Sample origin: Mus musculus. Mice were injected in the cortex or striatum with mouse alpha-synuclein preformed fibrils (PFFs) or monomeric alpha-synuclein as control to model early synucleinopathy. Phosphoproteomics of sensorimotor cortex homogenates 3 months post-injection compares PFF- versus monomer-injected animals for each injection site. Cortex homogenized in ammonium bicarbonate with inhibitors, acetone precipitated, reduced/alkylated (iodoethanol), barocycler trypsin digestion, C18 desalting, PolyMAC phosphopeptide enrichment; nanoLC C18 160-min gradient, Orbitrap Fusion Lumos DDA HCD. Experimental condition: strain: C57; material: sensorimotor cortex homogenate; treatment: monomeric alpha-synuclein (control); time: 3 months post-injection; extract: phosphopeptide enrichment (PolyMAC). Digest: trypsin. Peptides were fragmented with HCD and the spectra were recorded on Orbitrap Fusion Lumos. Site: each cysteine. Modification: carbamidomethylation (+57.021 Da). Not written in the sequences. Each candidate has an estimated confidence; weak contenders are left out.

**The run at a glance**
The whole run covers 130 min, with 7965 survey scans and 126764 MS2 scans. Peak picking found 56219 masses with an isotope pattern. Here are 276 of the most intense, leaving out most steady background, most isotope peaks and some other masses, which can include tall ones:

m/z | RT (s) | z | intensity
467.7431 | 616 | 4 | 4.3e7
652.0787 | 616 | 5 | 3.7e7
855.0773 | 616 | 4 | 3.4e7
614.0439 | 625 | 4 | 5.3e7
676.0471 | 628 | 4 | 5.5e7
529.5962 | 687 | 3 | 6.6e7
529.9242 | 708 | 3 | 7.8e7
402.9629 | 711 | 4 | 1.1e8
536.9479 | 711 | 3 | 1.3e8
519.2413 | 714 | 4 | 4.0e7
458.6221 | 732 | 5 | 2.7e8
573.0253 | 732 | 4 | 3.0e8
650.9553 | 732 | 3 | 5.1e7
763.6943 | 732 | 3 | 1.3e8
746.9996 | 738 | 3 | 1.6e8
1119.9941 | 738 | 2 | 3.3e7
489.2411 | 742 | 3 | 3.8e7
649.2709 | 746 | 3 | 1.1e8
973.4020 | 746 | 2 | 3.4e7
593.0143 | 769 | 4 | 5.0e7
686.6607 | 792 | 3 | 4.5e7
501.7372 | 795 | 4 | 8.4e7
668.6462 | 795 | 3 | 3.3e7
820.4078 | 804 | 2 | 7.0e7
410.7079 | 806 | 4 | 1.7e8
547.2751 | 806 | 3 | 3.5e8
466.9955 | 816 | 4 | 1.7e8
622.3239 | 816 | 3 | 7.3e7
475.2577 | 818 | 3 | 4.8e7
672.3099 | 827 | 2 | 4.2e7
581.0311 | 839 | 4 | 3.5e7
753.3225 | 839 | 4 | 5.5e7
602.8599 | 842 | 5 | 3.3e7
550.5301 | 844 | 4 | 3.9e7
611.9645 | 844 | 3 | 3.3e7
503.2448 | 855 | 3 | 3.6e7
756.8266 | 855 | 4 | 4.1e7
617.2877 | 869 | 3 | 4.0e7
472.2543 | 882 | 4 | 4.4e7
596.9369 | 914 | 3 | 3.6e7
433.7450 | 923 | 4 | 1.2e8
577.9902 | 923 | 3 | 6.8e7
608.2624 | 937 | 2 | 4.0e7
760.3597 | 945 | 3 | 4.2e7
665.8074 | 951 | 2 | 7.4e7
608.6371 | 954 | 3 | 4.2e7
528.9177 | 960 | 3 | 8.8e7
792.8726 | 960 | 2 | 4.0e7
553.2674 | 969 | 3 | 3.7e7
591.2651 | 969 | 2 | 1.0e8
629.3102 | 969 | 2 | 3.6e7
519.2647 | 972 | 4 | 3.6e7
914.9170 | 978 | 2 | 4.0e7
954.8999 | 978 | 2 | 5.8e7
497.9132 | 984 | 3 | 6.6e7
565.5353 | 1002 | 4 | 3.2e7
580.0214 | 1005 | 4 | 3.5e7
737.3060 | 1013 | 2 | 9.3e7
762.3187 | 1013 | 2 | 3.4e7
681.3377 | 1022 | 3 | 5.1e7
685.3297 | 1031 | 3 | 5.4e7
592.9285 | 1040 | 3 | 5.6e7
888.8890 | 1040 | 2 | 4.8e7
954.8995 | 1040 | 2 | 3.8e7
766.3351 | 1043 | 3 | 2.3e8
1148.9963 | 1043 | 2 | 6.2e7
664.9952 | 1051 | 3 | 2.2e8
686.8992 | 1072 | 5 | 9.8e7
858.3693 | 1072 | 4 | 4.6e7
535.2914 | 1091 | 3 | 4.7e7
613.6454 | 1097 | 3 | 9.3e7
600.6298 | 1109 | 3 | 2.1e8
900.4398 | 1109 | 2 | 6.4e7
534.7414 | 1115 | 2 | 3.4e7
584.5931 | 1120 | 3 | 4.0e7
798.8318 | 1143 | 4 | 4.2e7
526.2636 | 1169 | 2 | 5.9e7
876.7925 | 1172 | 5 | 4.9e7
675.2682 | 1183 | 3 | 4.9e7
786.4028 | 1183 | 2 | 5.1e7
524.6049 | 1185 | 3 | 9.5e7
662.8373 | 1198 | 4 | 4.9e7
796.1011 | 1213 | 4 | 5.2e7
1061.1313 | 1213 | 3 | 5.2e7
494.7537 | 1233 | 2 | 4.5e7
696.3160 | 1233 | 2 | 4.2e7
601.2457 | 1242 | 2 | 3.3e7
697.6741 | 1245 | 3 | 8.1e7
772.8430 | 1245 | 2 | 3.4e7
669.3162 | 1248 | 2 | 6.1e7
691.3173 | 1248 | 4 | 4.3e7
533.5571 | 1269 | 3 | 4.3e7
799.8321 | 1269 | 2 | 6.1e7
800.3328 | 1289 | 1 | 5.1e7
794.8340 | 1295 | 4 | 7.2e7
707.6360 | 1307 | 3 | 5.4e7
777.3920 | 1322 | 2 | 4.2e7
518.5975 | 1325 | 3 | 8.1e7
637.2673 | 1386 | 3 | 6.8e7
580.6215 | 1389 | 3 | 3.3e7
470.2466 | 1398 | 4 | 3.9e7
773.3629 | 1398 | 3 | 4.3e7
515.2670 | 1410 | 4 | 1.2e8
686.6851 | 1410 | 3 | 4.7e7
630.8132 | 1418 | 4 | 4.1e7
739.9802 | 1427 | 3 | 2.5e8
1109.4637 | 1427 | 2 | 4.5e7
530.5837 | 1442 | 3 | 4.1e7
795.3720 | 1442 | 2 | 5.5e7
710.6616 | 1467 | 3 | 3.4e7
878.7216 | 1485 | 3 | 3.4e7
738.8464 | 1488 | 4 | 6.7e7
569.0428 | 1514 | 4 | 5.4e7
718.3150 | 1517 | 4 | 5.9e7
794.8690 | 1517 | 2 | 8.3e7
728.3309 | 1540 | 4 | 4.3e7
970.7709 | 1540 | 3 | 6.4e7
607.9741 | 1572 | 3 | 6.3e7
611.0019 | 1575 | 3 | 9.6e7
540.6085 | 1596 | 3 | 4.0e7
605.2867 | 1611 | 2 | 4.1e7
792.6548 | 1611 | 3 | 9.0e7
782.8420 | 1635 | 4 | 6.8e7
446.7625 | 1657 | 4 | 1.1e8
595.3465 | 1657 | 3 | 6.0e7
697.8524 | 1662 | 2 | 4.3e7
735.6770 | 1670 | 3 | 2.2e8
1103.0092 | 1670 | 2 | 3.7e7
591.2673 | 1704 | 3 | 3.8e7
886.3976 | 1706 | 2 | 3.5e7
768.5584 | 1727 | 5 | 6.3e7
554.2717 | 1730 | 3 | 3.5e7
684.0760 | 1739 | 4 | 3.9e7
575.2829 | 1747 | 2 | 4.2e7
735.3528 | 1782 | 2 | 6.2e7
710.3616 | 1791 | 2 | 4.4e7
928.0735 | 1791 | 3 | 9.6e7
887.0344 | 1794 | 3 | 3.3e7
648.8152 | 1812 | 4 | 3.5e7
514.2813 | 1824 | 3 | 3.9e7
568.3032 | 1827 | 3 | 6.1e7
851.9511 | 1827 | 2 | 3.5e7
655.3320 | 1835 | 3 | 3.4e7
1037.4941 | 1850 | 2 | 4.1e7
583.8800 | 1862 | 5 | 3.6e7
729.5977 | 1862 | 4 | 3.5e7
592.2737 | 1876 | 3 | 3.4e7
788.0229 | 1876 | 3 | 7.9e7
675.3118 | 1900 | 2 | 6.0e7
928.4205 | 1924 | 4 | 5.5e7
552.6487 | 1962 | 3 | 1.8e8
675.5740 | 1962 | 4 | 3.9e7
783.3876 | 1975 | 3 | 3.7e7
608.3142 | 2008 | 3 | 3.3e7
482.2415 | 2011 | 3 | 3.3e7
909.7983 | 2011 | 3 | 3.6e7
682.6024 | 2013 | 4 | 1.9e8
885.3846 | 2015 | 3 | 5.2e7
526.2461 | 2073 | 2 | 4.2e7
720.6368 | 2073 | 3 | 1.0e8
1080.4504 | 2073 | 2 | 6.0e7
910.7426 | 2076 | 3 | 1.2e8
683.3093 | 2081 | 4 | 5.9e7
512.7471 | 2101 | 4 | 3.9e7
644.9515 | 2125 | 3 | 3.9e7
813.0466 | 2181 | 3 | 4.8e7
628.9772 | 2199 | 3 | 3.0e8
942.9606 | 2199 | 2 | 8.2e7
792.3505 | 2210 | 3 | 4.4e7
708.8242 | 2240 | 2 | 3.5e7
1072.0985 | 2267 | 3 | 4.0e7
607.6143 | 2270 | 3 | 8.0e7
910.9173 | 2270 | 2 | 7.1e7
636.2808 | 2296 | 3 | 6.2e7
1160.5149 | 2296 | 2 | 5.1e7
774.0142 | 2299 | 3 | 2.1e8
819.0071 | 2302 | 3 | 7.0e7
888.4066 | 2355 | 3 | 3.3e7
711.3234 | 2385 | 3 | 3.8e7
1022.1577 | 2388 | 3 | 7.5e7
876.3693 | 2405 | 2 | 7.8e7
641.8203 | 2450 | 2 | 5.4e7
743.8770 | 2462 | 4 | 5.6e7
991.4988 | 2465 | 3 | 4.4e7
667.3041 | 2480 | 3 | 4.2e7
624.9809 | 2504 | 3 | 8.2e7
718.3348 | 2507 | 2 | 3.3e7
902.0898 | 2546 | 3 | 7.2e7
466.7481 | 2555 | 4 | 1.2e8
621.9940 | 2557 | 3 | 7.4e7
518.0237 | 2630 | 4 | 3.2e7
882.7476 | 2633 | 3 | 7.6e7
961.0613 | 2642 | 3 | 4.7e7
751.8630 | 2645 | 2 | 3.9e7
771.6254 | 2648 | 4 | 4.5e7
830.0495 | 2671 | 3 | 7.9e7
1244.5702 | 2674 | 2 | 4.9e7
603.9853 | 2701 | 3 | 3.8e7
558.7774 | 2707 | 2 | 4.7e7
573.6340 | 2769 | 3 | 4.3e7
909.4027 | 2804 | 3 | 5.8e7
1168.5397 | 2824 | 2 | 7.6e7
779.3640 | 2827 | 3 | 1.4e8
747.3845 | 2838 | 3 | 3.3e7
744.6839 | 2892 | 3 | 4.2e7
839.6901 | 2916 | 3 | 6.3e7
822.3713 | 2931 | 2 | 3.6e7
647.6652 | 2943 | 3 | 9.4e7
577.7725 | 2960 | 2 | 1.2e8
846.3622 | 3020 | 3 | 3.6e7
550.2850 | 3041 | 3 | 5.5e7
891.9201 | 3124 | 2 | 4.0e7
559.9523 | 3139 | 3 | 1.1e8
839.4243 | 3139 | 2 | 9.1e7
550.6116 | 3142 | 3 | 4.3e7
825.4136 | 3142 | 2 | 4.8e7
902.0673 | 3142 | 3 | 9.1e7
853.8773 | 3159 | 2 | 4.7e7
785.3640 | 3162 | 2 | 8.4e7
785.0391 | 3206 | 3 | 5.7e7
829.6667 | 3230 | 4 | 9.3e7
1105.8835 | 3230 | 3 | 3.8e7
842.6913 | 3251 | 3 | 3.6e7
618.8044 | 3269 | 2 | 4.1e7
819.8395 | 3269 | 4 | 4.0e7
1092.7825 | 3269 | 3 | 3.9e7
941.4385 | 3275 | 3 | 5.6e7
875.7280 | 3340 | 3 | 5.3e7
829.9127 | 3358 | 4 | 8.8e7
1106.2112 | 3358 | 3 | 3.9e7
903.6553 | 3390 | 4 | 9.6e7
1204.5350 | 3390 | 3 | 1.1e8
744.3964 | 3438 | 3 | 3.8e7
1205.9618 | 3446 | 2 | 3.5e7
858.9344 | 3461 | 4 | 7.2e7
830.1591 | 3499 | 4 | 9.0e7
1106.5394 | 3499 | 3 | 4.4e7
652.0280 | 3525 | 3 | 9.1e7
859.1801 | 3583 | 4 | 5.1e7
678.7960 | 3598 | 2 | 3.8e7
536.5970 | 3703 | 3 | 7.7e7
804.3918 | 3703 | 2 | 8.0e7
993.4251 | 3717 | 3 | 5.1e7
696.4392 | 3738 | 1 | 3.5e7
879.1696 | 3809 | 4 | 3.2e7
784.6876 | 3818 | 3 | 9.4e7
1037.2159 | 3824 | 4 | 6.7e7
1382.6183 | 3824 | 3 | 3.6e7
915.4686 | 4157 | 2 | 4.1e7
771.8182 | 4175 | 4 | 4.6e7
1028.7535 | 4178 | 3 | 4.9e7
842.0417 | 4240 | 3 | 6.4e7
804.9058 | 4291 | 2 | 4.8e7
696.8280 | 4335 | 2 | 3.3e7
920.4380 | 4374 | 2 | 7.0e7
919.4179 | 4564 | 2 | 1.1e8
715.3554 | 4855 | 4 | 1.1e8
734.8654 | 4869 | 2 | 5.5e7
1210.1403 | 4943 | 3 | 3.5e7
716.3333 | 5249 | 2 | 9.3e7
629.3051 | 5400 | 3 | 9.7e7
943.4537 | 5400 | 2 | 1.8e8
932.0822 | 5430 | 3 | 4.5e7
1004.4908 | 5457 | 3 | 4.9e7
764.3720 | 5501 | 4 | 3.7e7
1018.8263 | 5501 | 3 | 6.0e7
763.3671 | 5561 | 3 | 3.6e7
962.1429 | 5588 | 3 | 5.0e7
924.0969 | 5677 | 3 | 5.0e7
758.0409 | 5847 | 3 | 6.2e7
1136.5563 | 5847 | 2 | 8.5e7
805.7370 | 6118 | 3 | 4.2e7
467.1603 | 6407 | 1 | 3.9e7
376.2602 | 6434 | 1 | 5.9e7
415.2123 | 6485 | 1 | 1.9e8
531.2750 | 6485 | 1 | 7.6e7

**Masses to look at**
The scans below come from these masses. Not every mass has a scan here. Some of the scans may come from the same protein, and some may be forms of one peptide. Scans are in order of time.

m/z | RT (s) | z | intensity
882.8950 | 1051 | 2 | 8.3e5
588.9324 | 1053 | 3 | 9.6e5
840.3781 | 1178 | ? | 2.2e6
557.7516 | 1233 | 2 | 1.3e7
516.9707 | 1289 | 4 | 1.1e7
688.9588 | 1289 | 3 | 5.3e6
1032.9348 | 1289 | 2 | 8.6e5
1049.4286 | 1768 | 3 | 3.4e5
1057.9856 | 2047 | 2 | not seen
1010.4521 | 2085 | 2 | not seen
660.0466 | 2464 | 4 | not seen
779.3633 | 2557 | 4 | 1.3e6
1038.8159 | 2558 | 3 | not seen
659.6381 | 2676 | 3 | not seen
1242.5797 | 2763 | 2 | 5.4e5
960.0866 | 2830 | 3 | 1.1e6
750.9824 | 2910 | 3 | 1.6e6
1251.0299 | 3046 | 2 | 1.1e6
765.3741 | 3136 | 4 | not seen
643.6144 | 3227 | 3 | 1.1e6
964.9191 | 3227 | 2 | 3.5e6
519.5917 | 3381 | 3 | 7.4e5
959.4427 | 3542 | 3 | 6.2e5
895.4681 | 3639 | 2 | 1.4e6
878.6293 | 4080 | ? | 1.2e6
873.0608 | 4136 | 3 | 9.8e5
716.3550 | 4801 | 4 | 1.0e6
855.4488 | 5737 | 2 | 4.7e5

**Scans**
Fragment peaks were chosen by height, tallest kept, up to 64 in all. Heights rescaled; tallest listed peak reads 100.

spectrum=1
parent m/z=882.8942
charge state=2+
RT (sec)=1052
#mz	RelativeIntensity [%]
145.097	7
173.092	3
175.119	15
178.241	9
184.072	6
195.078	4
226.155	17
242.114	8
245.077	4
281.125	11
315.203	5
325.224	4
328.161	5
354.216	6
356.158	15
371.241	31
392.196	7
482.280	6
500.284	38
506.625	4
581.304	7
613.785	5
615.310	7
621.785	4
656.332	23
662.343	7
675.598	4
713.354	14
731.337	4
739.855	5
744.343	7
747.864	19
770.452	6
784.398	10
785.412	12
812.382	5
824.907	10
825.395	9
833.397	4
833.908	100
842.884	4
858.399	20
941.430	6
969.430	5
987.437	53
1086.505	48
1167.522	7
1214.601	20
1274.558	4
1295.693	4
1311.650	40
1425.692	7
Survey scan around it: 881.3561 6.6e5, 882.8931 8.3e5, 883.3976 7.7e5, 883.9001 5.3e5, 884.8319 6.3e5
Interpreted peaks: a2 = 145.097; b2 = 173.092; y1 = 175.119; internal-PK = 226.155; b3-H3PO4 = 242.114; internal-ED = 245.077; internal-PKV = 325.224; y3-NH3 = 354.216; b4-H3PO4 = 356.158; y3 = 371.241; y4 = 500.284; b6-H3PO4 = 581.304; y5 = 615.310; y11^2+ = 656.332; y12^2+ = 713.354; y6 = 744.343; y13-H3PO4^2+ = 747.864; precursor-H3PO4^2+ = 833.908; y7 = 858.399; y8-H2O = 969.430; y8 = 987.437; y9 = 1086.505; b11-H3PO4 = 1167.522; y10 = 1214.601; y11 = 1311.650; y12 = 1425.692
Proposed sequence: TAS[Phospho]NPKVENEDEPVR
Estimated confidence: 95%

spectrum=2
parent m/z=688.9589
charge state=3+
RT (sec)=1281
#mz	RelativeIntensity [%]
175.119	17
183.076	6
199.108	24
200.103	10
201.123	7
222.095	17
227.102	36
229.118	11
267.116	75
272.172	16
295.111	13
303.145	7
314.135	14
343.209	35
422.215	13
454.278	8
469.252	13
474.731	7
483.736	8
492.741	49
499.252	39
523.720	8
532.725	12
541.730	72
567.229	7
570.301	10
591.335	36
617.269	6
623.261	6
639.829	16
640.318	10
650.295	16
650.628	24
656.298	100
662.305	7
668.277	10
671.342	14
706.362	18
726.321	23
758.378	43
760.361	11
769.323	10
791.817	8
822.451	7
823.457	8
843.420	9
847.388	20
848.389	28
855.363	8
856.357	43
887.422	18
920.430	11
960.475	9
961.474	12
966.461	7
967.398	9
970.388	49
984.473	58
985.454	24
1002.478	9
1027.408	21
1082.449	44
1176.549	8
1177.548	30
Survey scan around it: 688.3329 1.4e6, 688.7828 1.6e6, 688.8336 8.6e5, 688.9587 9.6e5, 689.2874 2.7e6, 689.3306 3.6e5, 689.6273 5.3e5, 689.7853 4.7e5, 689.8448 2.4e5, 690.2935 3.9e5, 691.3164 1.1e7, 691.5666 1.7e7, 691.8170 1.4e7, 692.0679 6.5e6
Interpreted peaks: y1 = 175.119; y2 = 272.172; b2-NH3 = 303.145; y7-H3PO4^2+ = 422.215; y4-H3PO4 = 454.278; y9-H3PO4^2+ = 499.252; y5-H3PO4 = 591.335; precursor-H3PO4^3+ = 656.298; y6-H3PO4 = 706.362; b5 = 726.321; y13^2+ = 791.817; y7-H3PO4 = 843.420; b6 = 855.363; b7 = 970.388; b8 = 1027.408
Proposed sequence: YRYQDEDGPHDHS[Phospho]LPR
Estimated confidence: 99%

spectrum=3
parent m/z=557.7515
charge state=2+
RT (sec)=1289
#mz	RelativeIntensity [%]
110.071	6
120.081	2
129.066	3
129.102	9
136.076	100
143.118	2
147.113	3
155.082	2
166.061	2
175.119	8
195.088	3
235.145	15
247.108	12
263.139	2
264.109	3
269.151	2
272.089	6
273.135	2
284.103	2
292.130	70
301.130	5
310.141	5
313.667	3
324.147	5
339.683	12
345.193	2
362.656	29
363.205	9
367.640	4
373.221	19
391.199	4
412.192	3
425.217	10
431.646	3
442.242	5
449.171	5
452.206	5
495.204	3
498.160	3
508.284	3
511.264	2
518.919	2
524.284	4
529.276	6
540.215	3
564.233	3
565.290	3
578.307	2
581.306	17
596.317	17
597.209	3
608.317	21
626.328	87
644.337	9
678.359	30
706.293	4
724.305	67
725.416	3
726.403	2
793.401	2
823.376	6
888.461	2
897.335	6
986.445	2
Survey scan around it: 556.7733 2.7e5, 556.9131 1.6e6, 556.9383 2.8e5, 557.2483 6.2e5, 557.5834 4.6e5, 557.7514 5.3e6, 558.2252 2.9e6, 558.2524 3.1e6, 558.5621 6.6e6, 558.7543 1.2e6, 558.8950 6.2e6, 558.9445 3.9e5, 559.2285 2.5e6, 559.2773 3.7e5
Interpreted peaks: b2 = 129.066; Imm-Y = 136.076; y1 = 175.119; internal-YV-CO = 235.145; internal-YV = 263.139; b3 = 292.130; y6-H3PO4^2+ = 313.667; y6^2+ = 362.656; y7-H3PO4^2+ = 363.205; y3 = 373.221; b4 = 391.199; y7^2+ = 412.192; y4-H3PO4 = 442.242; y5-H3PO4 = 529.276; y4 = 540.215; y6-H3PO4 = 626.328; y6-H2O = 706.293; y6 = 724.305; y7 = 823.376; y8-H3PO4 = 888.461; y8 = 986.445
Proposed sequence: GAYVPSS[Phospho]PTR
Estimated confidence: 98%

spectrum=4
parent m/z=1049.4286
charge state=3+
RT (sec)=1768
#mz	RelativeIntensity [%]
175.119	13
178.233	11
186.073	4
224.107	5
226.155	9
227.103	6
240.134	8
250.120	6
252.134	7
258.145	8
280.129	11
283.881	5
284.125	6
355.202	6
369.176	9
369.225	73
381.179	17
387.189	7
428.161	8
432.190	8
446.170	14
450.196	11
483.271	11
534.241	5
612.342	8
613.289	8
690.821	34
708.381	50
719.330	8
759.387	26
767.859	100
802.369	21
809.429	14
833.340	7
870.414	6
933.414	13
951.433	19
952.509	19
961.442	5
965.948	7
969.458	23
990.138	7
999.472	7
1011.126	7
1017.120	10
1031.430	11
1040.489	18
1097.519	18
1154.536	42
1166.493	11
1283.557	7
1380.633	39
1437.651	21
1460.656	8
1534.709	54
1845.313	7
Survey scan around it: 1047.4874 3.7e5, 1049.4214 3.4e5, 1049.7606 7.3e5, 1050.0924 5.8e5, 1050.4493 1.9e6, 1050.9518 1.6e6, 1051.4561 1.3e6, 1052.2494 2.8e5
Interpreted peaks: no assignments
Proposed sequence: no confident match

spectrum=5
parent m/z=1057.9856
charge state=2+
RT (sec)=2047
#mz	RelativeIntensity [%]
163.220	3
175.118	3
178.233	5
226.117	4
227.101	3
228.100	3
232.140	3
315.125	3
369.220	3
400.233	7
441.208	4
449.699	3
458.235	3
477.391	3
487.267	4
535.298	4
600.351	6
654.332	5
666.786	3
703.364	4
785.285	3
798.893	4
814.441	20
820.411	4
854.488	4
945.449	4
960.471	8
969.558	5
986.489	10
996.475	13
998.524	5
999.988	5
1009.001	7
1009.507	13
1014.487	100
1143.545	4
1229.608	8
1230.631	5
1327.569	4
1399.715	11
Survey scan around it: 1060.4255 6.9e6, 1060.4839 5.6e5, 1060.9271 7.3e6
Interpreted peaks: y1 = 175.118; b3-H2O = 228.100; b4-H2O = 315.125; y3 = 400.233; y4 = 487.267; y5 = 600.351; y14^2+ = 798.893; b11-NH3 = 986.489; precursor-H3PO4^2+ = 1009.001; precursor-H3PO4^2+ isotope = 1009.507; y9-H3PO4 = 1014.487; y11-H3PO4 = 1229.608; y11 = 1327.569; y13-H3PO4 = 1399.715
Proposed sequence: ASSSADVGISKST[Phospho]EDLSPQR
Estimated confidence: 55%
Lower-ranked matches: ASSSADVGISKS[Phospho]TEDLSPQR (prob. 30%); ASSSADVGIS[Phospho]KSTEDLSPQR (prob. 5%)

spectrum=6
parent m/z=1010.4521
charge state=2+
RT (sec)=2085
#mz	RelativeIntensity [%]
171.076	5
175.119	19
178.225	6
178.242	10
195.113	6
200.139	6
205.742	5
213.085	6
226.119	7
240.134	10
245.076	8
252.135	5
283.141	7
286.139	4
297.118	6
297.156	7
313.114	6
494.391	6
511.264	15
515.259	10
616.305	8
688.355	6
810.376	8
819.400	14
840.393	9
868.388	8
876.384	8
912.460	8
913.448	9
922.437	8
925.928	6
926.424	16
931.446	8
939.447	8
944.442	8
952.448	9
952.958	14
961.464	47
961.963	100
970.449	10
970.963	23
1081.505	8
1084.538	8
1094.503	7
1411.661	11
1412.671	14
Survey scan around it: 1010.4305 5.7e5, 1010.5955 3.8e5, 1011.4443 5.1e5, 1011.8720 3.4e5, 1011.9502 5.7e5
Interpreted peaks: y1 = 175.119; internal-PAG = 226.119; b3 = 286.139; b5-H3PO4 = 511.264; y5 = 515.259; y6 = 616.305; y8 = 840.393; precursor-H3PO4^2+ = 961.464; precursor-H3PO4^2+ isotope = 961.963; y13 = 1411.661; y13 isotope = 1412.671
Proposed sequence: VADRS[Phospho]PTEMLHSTPAGDR
Estimated confidence: 90%

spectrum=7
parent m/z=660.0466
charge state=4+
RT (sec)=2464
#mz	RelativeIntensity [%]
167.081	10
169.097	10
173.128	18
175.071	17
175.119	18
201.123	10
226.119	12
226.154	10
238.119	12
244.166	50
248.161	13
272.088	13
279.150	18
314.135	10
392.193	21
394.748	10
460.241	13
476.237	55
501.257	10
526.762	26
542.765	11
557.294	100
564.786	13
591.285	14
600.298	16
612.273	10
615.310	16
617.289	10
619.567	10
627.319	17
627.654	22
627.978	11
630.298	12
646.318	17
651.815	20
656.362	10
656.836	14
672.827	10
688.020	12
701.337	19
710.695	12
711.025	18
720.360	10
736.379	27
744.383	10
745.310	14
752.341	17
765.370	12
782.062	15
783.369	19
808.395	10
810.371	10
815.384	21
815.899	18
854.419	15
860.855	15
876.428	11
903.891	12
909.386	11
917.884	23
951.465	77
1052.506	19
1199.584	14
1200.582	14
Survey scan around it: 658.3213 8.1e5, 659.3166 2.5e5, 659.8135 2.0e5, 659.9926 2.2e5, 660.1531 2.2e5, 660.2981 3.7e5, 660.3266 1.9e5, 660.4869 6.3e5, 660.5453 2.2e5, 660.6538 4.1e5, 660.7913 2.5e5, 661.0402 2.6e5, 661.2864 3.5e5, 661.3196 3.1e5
Interpreted peaks: y1 = 175.119; b3-H3PO4 = 272.088; y6^2+ = 392.193; y8^2+ = 476.237; y9^2+ = 526.762; y10-H2O^2+ = 591.285; y10^2+ = 600.298; b6-H3PO4 = 612.273; y5 = 646.318; y11^2+ = 656.836; y6-H2O = 765.370; y6 = 783.369; y14^2+ = 808.395; b8-H3PO4 = 810.371; y7 = 854.419; y8 = 951.465; y9 = 1052.506; y10 = 1199.584; y10 isotope = 1200.582
Proposed sequence: N[Deamidated]S[Phospho]SPRSPTNSSEIFTPAHEENVR
Estimated confidence: 90%

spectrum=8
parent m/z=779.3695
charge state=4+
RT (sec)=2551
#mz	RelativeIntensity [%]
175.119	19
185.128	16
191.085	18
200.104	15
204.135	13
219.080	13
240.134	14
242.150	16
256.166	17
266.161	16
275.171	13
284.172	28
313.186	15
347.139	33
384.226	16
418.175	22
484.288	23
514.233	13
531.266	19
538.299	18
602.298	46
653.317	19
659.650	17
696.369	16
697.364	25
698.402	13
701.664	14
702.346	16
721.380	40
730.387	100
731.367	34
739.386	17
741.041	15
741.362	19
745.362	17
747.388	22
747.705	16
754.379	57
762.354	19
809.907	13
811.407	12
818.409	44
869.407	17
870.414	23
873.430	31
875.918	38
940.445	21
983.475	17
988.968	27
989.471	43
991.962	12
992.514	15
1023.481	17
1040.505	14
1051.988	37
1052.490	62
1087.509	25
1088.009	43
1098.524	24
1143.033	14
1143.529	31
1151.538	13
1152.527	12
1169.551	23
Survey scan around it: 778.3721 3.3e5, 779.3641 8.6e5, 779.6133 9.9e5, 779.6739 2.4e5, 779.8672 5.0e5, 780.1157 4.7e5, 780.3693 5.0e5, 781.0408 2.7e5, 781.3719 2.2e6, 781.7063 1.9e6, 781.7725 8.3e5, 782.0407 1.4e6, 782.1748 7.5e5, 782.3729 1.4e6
Interpreted peaks: a2 = 191.085; b2 = 219.080; internal-ALA = 256.166; y2-H2O = 266.161; y2 = 284.172; internal-QAL = 313.186; b3 = 347.139; internal-AQAL = 384.226; b4 = 418.175; y4 = 484.288; b5-NH3 = 514.233; b5 = 531.266; b6-CH4SO = 538.299; b6 = 602.298; y19^3+ = 659.650; y6 = 696.369; y14^2+ = 754.379; y16^2+ = 818.409; y17^2+ = 875.918; y18^2+ = 940.445; y19^2+ = 988.968; y19^2+ isotope = 989.471; y20-H3PO4^2+ = 1023.481; y21-H3PO4^2+ = 1051.988; y21-H3PO4^2+ isotope = 1052.490; y22-H3PO4^2+ = 1087.509; y22-H3PO4^2+ isotope = 1088.009; y23-H3PO4^2+ = 1151.538
Proposed sequence: M[Oxidation]AQALALQAGS[Phospho]PEDGAPPRGSESTPDSLHK
Estimated confidence: 90%

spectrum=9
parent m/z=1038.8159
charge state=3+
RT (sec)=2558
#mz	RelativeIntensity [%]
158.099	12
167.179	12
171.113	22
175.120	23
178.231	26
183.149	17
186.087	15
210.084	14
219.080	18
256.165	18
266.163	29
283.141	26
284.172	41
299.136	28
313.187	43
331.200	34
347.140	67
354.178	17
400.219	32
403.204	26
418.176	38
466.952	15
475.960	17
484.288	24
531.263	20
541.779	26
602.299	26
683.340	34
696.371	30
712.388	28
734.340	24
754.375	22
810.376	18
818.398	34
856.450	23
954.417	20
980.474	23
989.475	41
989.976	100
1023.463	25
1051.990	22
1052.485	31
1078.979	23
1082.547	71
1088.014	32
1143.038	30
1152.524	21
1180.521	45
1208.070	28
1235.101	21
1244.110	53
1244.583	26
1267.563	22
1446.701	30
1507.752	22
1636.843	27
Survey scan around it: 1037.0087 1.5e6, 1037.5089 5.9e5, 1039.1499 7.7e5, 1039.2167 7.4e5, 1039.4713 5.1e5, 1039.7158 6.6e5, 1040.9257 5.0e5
Same neutral mass as scan 8, in a different charge state and at about the same time. Shared peaks include that scan's b3, b4, b5, b6, y2, y4, y6 and y14^2+.
Interpreted peaks: b2 = 219.080; internal-ALA = 256.165; y2-H2O = 266.163; b3-CH4SO = 283.141; y2 = 284.172; internal-QAL = 313.187; b3 = 347.140; b4-CH4SO = 354.178; b4 = 418.176; y4 = 484.288; b5 = 531.263; b6 = 602.299; y6 = 696.371; y14^2+ = 754.375; y21-H3PO4^2+ = 1051.990; y21-H3PO4^2+ isotope = 1052.485; y24-H3PO4^2+ = 1208.070; y14 = 1507.752
Proposed sequence: M[Oxidation]AQALALQAGS[Phospho]PEDGAPPRGSESTPDSLHK
Estimated confidence: 90%

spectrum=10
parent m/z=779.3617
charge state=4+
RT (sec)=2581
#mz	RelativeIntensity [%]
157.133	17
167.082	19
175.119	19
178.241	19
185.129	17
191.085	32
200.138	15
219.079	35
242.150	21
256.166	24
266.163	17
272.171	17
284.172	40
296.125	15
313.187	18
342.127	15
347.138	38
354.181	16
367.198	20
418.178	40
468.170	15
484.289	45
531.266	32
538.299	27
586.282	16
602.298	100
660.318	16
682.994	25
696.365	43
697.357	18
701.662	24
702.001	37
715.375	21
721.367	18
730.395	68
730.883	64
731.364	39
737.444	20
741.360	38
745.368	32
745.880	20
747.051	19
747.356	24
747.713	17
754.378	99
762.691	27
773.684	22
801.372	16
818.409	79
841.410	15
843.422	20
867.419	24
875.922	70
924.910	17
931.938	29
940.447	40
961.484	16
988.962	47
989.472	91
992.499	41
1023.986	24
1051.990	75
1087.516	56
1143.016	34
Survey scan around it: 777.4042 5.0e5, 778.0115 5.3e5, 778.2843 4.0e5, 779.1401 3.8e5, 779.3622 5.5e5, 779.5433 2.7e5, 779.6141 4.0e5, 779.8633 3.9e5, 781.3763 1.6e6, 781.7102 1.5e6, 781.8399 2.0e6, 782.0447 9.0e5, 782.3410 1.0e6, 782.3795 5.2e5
Same neutral mass as scan 9, at another charge and at about the same time. Shared peaks include that scan's b3, b4, b5, b6, y2, y4, y6 and y14^2+.
Interpreted peaks: internal-AL-CO = 157.133; internal-AL = 185.129; a2 = 191.085; b2 = 219.079; internal-LQ = 242.150; internal-ALA = 256.166; y2-H2O = 266.163; y2 = 284.172; internal-QAL = 313.187; internal-PED = 342.127; b3 = 347.138; b4 = 418.178; y4 = 484.289; b5 = 531.266; b6-CH4SO = 538.299; b6 = 602.298; y6 = 696.365; b7 = 715.375; y14-H2O^2+ = 745.368; y14^2+ = 754.378; y16^2+ = 818.409; y8-NH3 = 867.419; y17^2+ = 875.922; y18-NH3^2+ = 931.938; y18^2+ = 940.447; y19^2+ = 988.962; y19^2+ isotope = 989.472; y21-H3PO4^2+ = 1051.990; y22-H3PO4^2+ = 1087.516
Proposed sequence: M[Oxidation]AQALALQAGS[Phospho]PEDGAPPRGSESTPDSLHK
Estimated confidence: 99%

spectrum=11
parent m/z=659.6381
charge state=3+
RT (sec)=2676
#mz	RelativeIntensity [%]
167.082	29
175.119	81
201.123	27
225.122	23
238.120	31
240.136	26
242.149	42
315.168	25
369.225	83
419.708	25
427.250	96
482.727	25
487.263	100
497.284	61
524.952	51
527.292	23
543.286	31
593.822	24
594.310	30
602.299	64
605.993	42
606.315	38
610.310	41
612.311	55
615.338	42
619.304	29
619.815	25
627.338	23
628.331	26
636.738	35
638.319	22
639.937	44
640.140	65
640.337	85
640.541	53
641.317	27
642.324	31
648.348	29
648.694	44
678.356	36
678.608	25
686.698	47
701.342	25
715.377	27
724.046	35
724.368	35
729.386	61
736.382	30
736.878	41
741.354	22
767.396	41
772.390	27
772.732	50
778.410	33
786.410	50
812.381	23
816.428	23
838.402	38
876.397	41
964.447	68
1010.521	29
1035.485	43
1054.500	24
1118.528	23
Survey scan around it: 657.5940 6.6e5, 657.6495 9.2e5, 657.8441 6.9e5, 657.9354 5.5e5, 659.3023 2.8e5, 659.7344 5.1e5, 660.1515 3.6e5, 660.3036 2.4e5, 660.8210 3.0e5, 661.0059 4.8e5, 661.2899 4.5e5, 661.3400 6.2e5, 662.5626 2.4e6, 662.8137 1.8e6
Interpreted peaks: y1 = 175.119; y3 = 369.225; y8^2+ = 419.708; y10-H3PO4^2+ = 482.727; y5 = 497.284; b6 = 602.299; y6 = 612.311; b7 = 715.377; y7 = 741.354; y8 = 838.402; y10-H3PO4 = 964.447; y11-H3PO4 = 1035.485
Proposed sequence: M[Oxidation]AQALALQAGS[Phospho]PEDGAPPR at M+1
Estimated confidence: 98%

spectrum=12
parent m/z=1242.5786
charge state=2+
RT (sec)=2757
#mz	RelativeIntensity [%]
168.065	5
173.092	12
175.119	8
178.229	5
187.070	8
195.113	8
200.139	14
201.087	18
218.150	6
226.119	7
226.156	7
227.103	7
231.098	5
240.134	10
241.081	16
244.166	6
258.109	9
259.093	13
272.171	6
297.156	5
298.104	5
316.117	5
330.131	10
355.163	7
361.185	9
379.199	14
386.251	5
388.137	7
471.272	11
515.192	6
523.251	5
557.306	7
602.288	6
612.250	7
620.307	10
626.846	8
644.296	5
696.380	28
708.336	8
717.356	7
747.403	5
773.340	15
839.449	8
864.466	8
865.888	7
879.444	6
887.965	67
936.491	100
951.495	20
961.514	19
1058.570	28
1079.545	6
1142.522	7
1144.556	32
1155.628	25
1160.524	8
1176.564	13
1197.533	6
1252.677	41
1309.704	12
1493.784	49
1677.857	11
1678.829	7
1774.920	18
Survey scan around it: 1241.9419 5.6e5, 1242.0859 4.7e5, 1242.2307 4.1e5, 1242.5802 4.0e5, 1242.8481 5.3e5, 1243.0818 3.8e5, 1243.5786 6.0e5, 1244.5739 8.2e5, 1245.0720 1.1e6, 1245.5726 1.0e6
Interpreted peaks: y1 = 175.119; internal-PP = 195.113; internal-PQ = 226.119; internal-APQ = 297.156; internal-PPPS = 379.199; y4 = 471.272; b5-H3PO4 = 515.192; internal-PPSPSG = 523.251; internal-PPPPPA = 557.306; b6-H3PO4 = 612.250; y12^2+ = 626.846; y6 = 696.380; y15^2+ = 747.403; y17^2+ = 839.449; y8 = 864.466; y18-NH3^2+ = 879.444; y18^2+ = 887.965; y19^2+ = 936.491; y9 = 961.514; y10 = 1058.570; y11 = 1155.628; y12 = 1252.677; y13 = 1309.704; y15 = 1493.784; y17 = 1677.857; y18 = 1774.920
Proposed sequence: [Acetyl]-MNSGT[Phospho]PPPSPSGPPPPPAPQPQAR
Estimated confidence: 75%
Lower-ranked matches: [Acetyl]-MNS[Phospho]GTPPPSPSGPPPPPAPQPQAR (prob. 25%)

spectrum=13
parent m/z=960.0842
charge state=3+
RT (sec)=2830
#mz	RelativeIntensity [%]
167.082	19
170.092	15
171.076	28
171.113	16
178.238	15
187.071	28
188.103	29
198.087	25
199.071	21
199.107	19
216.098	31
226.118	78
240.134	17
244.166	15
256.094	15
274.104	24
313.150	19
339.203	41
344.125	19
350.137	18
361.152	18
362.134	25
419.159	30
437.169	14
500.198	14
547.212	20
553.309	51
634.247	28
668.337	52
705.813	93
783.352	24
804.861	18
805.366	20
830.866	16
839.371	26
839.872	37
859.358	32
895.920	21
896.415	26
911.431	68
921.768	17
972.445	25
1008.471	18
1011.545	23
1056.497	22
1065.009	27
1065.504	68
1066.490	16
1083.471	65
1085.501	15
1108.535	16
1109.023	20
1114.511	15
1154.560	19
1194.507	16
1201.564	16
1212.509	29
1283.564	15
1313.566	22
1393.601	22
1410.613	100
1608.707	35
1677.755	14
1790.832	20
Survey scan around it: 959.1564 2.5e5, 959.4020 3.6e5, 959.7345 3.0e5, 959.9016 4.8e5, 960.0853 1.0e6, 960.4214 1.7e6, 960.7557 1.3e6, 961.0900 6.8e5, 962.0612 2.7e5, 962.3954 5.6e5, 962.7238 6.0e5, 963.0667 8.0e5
Interpreted peaks: internal-GE = 187.071; a2 = 188.103; b2-H2O = 198.087; b2-NH3 = 199.071; y3^2+ = 199.107; b2 = 216.098; internal-PQ = 226.118; internal-GES-H2O = 256.094; internal-GES = 274.104; internal-SPQ = 313.150; internal-PQL = 339.203; internal-YGE = 350.137; b3-H2O = 361.152; b3-NH3 = 362.134; b4-NH3 = 419.159; internal-SYGE = 437.169; internal-PTEGD = 500.198; b5-H2O = 547.212; y4 = 553.309; b6-H2O = 634.247; y5 = 668.337; y12^2+ = 705.813; y6 = 783.352; y14^2+ = 804.861; y14^2+ isotope = 805.366; y15-H3PO4^2+ = 839.371; y15-H3PO4^2+ isotope = 839.872; b8-H2O = 859.358; y16-H3PO4^2+ = 895.920; y16-H3PO4^2+ isotope = 896.415; y7 = 911.431; b9-H2O = 972.445; y19-H3PO4^2+ = 1065.009; y9 = 1083.471; y20-H3PO4^2+ = 1108.535; y10-H2O = 1194.507; y22-H3PO4^2+ = 1201.564; y10 = 1212.509; y11 = 1313.566; y12-NH3 = 1393.601; y12 = 1410.613; y14 = 1608.707; y15-H3PO4 = 1677.755; y16-H3PO4 = 1790.832
Proposed sequence: QSYGESPQLLS[Phospho]PTPTEGDQDDRSYK
Estimated confidence: 99%

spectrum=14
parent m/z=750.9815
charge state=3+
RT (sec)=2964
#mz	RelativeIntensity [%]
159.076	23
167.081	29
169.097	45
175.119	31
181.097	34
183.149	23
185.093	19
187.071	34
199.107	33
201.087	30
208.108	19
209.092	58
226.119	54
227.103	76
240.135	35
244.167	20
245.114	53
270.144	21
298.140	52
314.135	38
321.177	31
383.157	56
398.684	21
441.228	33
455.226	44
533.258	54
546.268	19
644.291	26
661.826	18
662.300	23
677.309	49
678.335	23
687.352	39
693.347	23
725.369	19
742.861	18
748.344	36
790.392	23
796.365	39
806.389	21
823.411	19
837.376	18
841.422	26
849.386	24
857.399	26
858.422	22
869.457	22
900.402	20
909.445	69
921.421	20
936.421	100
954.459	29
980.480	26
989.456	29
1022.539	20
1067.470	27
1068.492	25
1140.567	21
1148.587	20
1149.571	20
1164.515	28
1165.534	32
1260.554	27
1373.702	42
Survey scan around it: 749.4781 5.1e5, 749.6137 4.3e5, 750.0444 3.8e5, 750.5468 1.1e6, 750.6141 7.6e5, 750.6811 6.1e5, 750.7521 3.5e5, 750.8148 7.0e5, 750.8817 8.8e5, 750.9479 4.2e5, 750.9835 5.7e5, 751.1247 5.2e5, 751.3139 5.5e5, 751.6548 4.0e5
Interpreted peaks: y1 = 175.119; b2-NH3 = 226.119; y4 = 546.268; y5 = 677.309; y6 = 748.344; y7 = 849.386; y8 = 936.421; b9-H3PO4 = 989.456; y9 = 1067.470; y10 = 1164.515; y11-H2O = 1260.554
Proposed sequence: NKSVS[Phospho]PT[Phospho]VNPMSTAMQNER
Estimated confidence: 45%
Lower-ranked matches: NKS[Phospho]VS[Phospho]PTVNPMSTAMQNER (prob. 40%); NKS[Phospho]VSPT[Phospho]VNPMSTAMQNER (prob. 5%)

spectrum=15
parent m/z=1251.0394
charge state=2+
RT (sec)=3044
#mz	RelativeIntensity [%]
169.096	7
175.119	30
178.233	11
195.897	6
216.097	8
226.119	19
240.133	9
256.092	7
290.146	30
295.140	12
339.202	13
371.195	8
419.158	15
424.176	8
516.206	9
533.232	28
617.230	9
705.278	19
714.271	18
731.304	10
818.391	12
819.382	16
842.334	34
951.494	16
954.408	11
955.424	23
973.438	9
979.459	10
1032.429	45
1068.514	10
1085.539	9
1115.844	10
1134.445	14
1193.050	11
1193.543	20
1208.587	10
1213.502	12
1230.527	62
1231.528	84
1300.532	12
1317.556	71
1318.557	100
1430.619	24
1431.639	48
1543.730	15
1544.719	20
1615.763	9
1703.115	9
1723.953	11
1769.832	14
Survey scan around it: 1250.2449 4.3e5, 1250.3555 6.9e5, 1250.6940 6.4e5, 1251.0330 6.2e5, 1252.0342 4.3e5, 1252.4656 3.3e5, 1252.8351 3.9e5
Interpreted peaks: y1 = 175.119; b2 = 216.097; y2 = 290.146; internal-PQL = 339.202; b4-NH3 = 419.158; y4-NH3 = 516.206; y4 = 533.232; y6 = 705.278; b7-H3PO4 = 731.304; y9 = 1032.429; b10-H3PO4 = 1085.539; y11-NH3 = 1213.502; y11 = 1230.527; y11 isotope = 1231.528; y12-NH3 = 1300.532; y12 = 1317.556; y12 isotope = 1318.557; y14 = 1543.730
Proposed sequence: QSYGES[Phospho]PQLLSPTPTEGDQDDR at M+1
Estimated confidence: 98%

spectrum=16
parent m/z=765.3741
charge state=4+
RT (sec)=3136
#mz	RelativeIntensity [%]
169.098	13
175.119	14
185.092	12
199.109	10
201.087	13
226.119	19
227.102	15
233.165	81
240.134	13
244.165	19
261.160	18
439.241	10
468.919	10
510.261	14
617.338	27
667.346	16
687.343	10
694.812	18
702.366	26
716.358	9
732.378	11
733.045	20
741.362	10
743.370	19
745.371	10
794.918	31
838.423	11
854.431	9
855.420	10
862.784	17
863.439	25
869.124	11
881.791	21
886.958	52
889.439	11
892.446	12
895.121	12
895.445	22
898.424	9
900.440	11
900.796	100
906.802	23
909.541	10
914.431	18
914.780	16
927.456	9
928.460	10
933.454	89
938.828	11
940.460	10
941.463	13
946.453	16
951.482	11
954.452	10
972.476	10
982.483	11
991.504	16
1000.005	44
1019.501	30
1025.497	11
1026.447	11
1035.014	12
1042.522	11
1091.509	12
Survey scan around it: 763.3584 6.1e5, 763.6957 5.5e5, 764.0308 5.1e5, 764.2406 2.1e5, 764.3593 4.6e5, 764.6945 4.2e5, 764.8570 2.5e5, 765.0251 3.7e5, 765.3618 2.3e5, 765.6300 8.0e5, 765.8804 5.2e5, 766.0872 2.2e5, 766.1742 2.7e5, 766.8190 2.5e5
Interpreted peaks: y1 = 175.119; internal-GPA = 226.119; a2 = 233.165; b2 = 261.160; y14^3+ = 468.919; y6 = 617.338; y7 = 732.378; y16^2+ = 794.918; y17^2+ = 838.423; y18^2+ = 886.958; y26^3+ = 895.445; y9 = 900.440; y27^3+ = 914.431; y28^3+ = 933.454; y19^2+ = 951.482; y20-NH3^2+ = 991.504; y20^2+ = 1000.005
Proposed sequence: FLGGPARPPS[Phospho]PEPSPSPGPPRPADSLANGR
Estimated confidence: 90%

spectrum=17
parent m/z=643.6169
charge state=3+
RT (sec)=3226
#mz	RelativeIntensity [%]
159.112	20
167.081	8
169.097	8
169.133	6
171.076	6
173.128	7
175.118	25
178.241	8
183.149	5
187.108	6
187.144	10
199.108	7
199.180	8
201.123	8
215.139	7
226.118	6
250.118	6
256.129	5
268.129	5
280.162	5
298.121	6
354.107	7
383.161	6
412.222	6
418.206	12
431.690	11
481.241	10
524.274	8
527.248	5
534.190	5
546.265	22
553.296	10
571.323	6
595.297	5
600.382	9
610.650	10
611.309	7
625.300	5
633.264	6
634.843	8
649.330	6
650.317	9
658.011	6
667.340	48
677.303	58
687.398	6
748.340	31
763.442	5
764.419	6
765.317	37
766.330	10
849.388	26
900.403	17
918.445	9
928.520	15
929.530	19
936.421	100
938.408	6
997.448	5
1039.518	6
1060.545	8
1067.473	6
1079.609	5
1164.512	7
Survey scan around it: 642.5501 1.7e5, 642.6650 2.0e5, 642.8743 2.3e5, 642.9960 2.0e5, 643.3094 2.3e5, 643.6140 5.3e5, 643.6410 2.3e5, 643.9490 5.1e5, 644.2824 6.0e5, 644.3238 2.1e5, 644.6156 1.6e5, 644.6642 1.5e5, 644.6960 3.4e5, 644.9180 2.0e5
Interpreted peaks: a2 = 159.112; b2-H2O = 169.097; internal-TV-CO = 173.128; y1 = 175.118; b2 = 187.108; internal-PT = 199.108; internal-TV = 201.123; b3-H3PO4 = 256.129; b3 = 354.107; internal-PTVN = 412.222; y3 = 418.206; b5-H2O = 534.190; y4 = 546.265; b6-H3PO4 = 553.296; b6-H2O = 633.264; b7-H3PO4 = 667.340; y5 = 677.303; y6 = 748.340; b7 = 765.317; y7 = 849.388; y8 = 936.421; y10 = 1164.512
Proposed sequence: SVS[Phospho]PTVNPMSTAMQNER
Estimated confidence: 85%
Lower-ranked matches: S[Phospho]VSPTVNPMSTAMQNER (prob. 15%)

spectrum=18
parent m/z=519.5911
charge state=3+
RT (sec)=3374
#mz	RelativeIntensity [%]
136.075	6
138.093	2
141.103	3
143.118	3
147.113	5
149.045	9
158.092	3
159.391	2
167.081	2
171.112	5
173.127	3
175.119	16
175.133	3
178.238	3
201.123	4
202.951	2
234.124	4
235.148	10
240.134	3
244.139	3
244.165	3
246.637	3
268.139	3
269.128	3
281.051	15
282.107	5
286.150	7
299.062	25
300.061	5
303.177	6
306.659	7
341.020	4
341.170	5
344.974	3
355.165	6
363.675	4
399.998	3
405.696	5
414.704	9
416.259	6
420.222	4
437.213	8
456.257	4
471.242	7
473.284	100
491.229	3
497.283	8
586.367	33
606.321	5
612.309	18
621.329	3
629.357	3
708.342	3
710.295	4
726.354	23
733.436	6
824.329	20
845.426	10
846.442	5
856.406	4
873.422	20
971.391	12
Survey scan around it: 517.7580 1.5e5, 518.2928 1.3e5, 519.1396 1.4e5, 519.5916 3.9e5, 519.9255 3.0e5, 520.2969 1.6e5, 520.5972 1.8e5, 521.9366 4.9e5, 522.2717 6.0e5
Interpreted peaks: internal-IG-CO = 143.118; y1-NH3 = 158.092; internal-IG = 171.112; internal-SL-CO = 173.127; y1 = 175.119; internal-SL = 201.123; b2 = 244.139; y2-NH3 = 286.150; y2 = 303.177; b6-H3PO4^2+ = 306.659; b7-H3PO4^2+ = 363.675; y3 = 416.259; b8-H3PO4^2+ = 437.213; y4-NH3 = 456.257; y4 = 473.284; b5-H3PO4 = 497.283; y5 = 586.367; b6-H3PO4 = 612.309; b6 = 710.295; b7-H3PO4 = 726.354; y6 = 733.436; b7 = 824.329; b8-H3PO4 = 873.422; b8 = 971.391
Proposed sequence: RSLS[Phospho]ADNFIGIQR
Estimated confidence: 90%
Lower-ranked matches: RS[Phospho]LSADNFIGIQR (prob. 5%)

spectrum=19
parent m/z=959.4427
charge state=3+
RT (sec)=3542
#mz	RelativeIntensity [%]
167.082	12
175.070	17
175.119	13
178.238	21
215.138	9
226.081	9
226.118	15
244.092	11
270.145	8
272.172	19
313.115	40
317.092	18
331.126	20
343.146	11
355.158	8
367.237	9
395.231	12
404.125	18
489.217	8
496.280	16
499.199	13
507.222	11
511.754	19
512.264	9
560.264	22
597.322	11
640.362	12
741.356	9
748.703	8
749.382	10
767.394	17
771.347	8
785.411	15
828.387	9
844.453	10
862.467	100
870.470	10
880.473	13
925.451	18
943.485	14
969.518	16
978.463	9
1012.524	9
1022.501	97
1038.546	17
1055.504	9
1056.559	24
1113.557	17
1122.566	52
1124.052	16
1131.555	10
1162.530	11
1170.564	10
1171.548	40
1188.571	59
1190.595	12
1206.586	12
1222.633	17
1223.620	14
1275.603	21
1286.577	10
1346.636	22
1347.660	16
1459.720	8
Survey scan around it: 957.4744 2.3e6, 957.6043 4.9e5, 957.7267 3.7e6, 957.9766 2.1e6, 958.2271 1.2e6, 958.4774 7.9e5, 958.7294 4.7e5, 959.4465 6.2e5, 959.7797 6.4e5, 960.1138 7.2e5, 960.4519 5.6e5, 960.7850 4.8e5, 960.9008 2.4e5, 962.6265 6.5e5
Interpreted peaks: b2 = 175.070; y1 = 175.119; internal-LT = 215.138; y2 = 272.172; b3-H2O = 317.092; internal-SLPP = 395.231; b4-H2O = 404.125; internal-PPSLT = 496.280; y10^2+ = 511.754; internal-PPSLTT = 597.322; y7 = 741.356; y8 = 828.387; y9 = 925.451; y10 = 1022.501; y23-H3PO4^2+ = 1122.566; b11 = 1131.555; y23-H2O^2+ = 1162.530; y23^2+ = 1171.548; y12-H3PO4 = 1188.571; y25-H3PO4^2+ = 1222.633; y13-H3PO4 = 1275.603; y12 = 1286.577; y14-H3PO4 = 1346.636; y15-H3PO4 = 1459.720
Proposed sequence: SSCSLPPSLTTSTLASPS[Phospho]PPSSGHSTPR
Estimated confidence: 65%
Lower-ranked matches: SSCSLPPSLTTSTLAS[Phospho]PSPPSSGHSTPR (prob. 30%)

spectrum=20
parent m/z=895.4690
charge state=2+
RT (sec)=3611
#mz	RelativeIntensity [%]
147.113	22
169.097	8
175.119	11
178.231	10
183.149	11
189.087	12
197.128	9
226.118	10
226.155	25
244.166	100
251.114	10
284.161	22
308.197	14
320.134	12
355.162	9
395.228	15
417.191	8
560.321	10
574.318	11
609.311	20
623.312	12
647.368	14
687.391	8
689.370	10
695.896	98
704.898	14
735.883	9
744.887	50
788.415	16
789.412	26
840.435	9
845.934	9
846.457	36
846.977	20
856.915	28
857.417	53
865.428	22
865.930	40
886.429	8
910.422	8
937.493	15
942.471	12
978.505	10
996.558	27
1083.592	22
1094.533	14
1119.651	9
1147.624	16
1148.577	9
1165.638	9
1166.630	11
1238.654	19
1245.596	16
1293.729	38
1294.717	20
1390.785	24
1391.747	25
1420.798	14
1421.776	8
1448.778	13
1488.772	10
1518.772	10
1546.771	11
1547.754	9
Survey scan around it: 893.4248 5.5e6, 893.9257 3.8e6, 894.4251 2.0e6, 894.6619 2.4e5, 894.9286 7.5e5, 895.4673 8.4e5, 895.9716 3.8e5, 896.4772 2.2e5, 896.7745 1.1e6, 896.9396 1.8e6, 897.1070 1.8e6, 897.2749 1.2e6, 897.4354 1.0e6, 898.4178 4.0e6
Interpreted peaks: y1 = 147.113; b2 = 189.087; y2-H2O = 226.155; y2 = 244.166; b3-H2O = 284.161; internal-LPP = 308.197; internal-SLPP = 395.228; y12-H3PO4^2+ = 647.368; y13-H3PO4^2+ = 695.896; y13-H2O^2+ = 735.883; y13^2+ = 744.887; y9-H3PO4 = 996.558; y10-H3PO4 = 1083.592; y9 = 1094.533; b12-H3PO4 = 1238.654; y12-H3PO4 = 1293.729; y13-H3PO4 = 1390.785; b14-H3PO4 = 1448.778; y13 = 1488.772; a14 = 1518.772; b14 = 1546.771
Proposed sequence: TSLPPISPGRYS[Phospho]PIPK
Estimated confidence: 98%

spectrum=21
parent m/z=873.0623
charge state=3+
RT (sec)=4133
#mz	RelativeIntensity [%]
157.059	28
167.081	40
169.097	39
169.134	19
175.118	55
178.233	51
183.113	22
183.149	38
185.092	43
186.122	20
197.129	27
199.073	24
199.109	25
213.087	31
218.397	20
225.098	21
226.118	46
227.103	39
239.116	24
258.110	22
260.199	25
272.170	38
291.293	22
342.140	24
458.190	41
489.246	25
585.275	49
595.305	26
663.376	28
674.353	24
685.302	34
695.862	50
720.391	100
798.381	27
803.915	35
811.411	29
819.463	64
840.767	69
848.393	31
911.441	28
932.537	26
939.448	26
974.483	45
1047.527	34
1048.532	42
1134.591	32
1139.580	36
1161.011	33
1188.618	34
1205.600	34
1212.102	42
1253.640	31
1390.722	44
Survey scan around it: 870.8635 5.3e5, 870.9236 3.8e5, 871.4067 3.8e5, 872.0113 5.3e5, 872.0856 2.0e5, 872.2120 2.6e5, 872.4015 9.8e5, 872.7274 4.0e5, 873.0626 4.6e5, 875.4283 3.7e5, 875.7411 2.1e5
Interpreted peaks: y2 = 260.199; y7 = 663.376; y8 = 720.391; y9 = 819.463; y17^2+ = 848.393; y10 = 932.537; y12 = 1134.591
Proposed sequence: SDDGLSTASSPEPGT[Phospho]SDLVGSASSALK at M+1
Estimated confidence: 25%
Lower-ranked matches: SDDGLSTASS[Phospho]PEPGTSDLVGSASSALK at M+1 (prob. 20%); S[Phospho]DDGLSTASSPEPGTSDLVGSASSALK at M+1 (prob. 15%); SDDGLS[Phospho]TASSPEPGTSDLVGSASSALK at M+1 (prob. 10%); other (prob. 30%)

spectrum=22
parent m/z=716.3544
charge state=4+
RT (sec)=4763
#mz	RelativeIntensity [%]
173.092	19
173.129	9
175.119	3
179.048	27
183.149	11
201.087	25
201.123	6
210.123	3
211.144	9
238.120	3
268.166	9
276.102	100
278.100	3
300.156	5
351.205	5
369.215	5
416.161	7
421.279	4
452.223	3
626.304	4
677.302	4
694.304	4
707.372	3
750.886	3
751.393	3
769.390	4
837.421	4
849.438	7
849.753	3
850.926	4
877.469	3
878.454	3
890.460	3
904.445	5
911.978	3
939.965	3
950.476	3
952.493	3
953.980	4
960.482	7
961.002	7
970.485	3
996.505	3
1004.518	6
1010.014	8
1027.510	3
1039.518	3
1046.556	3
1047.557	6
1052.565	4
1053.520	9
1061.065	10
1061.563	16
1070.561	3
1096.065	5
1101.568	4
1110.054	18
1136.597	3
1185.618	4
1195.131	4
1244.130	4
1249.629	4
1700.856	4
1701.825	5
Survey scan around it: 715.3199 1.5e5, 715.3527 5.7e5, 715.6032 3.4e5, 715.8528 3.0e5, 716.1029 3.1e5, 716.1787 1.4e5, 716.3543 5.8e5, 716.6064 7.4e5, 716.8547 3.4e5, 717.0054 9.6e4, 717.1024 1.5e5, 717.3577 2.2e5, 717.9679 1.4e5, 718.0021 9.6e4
Interpreted peaks: a2 = 173.092; internal-SI-CO = 173.129; y1 = 179.048; internal-PL-CO = 183.149; b2 = 201.087; internal-SI = 201.123; internal-PL = 211.144; internal-PLG = 268.166; y2 = 276.102; b3 = 300.156; internal-PLGT = 369.215; y4-H2O = 416.161; internal-PPLL = 421.279; y6-H2O = 626.304; b15-H3PO4^2+ = 850.926; y16^2+ = 939.965; b18-H3PO4^2+ = 1004.518; y10-H2O = 1046.556; b18^2+ = 1053.520; b19-H3PO4^2+ = 1061.065; b19-H3PO4^2+ isotope = 1061.563; b19^2+ = 1110.054; b11 = 1249.629; b15-H3PO4 = 1700.856
Proposed sequence: AEVSSSIYFHKPRES[Phospho]PPLLPLGTPC
Estimated confidence: 85%
Lower-ranked matches: other (prob. 15%)

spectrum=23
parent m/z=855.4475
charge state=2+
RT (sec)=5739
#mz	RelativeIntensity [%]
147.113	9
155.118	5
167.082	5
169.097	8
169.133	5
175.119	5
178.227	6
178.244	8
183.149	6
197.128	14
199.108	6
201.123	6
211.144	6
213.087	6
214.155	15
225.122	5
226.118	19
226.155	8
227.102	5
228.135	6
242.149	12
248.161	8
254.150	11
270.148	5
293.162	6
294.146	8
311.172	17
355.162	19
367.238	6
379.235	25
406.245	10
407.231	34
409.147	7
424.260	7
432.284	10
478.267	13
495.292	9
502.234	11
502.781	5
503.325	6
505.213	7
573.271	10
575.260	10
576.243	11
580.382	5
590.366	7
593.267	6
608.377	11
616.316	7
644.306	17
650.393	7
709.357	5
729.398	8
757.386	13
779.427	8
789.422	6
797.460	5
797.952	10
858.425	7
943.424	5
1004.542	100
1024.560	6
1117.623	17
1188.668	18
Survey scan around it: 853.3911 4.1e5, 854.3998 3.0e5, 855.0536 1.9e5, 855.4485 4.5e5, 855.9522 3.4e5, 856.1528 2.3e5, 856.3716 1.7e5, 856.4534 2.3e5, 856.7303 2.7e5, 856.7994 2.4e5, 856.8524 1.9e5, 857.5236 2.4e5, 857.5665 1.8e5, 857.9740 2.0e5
Interpreted peaks: y1 = 147.113; internal-LP-CO = 183.149; internal-LP = 211.144; a2 = 214.155; b2-NH3 = 225.122; internal-PQ = 226.118; b2 = 242.149; y2 = 248.161; b3-H3PO4 = 311.172; internal-PQE = 355.162; b3 = 409.147; b4-H3PO4 = 424.260; y4 = 432.284; b5-H3PO4 = 495.292; y9^2+ = 502.781; y5 = 503.325; b4-NH3 = 505.213; internal-PQEFA = 573.271; b5-H2O = 575.260; b5-NH3 = 576.243; b5 = 593.267; b6-H3PO4 = 608.377; internal-PQEFAA = 644.306; y6 = 650.393; y7 = 779.427; y9 = 1004.542; y10 = 1117.623; y11 = 1188.668
Proposed sequence: QLS[Phospho]IALPQEFAALTK
Estimated confidence: 99%

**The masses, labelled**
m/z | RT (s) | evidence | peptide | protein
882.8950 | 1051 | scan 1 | TAS[Phospho]NPKVENEDEPVR | Pi4kb
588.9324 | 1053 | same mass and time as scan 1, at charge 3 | TAS[Phospho]NPKVENEDEPVR | Pi4kb
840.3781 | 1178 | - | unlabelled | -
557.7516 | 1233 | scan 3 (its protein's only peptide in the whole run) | GAYVPSS[Phospho]PTR | Wipi2 (rests on one peptide)
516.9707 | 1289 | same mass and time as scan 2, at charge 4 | YRYQDEDGPHDHS[Phospho]LPR | Dlg2
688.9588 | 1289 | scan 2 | YRYQDEDGPHDHS[Phospho]LPR | Dlg2
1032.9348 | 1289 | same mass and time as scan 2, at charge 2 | YRYQDEDGPHDHS[Phospho]LPR | Dlg2
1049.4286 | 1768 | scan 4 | unlabelled | -
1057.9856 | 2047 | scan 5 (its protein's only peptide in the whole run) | ASSSADVGISKST[Phospho]EDLSPQR (site uncertain) | Erbin (rests on one peptide)
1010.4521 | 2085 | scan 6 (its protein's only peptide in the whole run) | VADRS[Phospho]PTEMLHSTPAGDR | Tmem41b (rests on one peptide)
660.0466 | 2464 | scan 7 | N[Deamidated]S[Phospho]SPRSPTNSSEIFTPAHEENVR | Mcrip1
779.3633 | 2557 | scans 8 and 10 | M[Oxidation]AQALALQAGS[Phospho]PEDGAPPRGSESTPDSLHK | Ppfia3
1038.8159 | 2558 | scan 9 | M[Oxidation]AQALALQAGS[Phospho]PEDGAPPRGSESTPDSLHK | Ppfia3
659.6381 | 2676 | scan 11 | M[Oxidation]AQALALQAGS[Phospho]PEDGAPPR at M+1 | Ppfia3
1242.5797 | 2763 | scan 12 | [Acetyl]-MNSGT[Phospho]PPPSPSGPPPPPAPQPQAR (site uncertain) | Wfs1
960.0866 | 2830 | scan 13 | QSYGESPQLLS[Phospho]PTPTEGDQDDRSYK | Ablim2 (or a close relative)
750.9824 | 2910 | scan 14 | NKSVS[Phospho]PT[Phospho]VNPMSTAMQNER (site uncertain) | Bmpr2
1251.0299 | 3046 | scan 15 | QSYGES[Phospho]PQLLSPTPTEGDQDDR at M+1 | Ablim2 (or a close relative)
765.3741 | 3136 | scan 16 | FLGGPARPPS[Phospho]PEPSPSPGPPRPADSLANGR | Adrb1
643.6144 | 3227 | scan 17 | SVS[Phospho]PTVNPMSTAMQNER (site uncertain) | Bmpr2
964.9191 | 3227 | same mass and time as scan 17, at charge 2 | SVS[Phospho]PTVNPMSTAMQNER (site uncertain) | Bmpr2
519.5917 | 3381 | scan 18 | RSLS[Phospho]ADNFIGIQR (site uncertain) | Ccnyl1
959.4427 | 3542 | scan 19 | SSCSLPPSLTTSTLASPS[Phospho]PPSSGHSTPR (site uncertain) | Ppfia3
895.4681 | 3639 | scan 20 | TSLPPISPGRYS[Phospho]PIPK | Dlg2
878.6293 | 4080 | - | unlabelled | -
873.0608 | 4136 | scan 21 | SDDGLSTASSPEPGT[Phospho]SDLVGSASSALK at M+1 (only a guess) | Bcl11a, if the peptide is right
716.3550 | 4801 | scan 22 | AEVSSSIYFHKPRES[Phospho]PPLLPLGTPC | Gpr37l1
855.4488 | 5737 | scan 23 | QLS[Phospho]IALPQEFAALTK | Ppfia3

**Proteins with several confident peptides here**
- Scans 2 and 20: 2 peptides of Disks large homolog 2 (Dlg2, Q91XM9). These scans cover residues 16-31 and 317-332 of its 852 residues.
- Scans 8, 9, 10, 11, 19 and 23: 4 peptides of Liprin-alpha-3 (Ppfia3, P60469). These scans cover residues 73-87, 651-678 and 727-756 of its 1194 residues.
- Scans 13 and 15: 2 peptides of Isoform 4 of Actin-binding LIM protein 2 (Ablim2, Q8BL65-4). These scans cover residues 346-370 of its 617 residues. Each could also come from a close relative.
- Scans 14 and 17: 2 peptides of Bone morphogenetic protein receptor type-2 (Bmpr2, O35607). These scans cover residues 511-529 of its 1038 residues.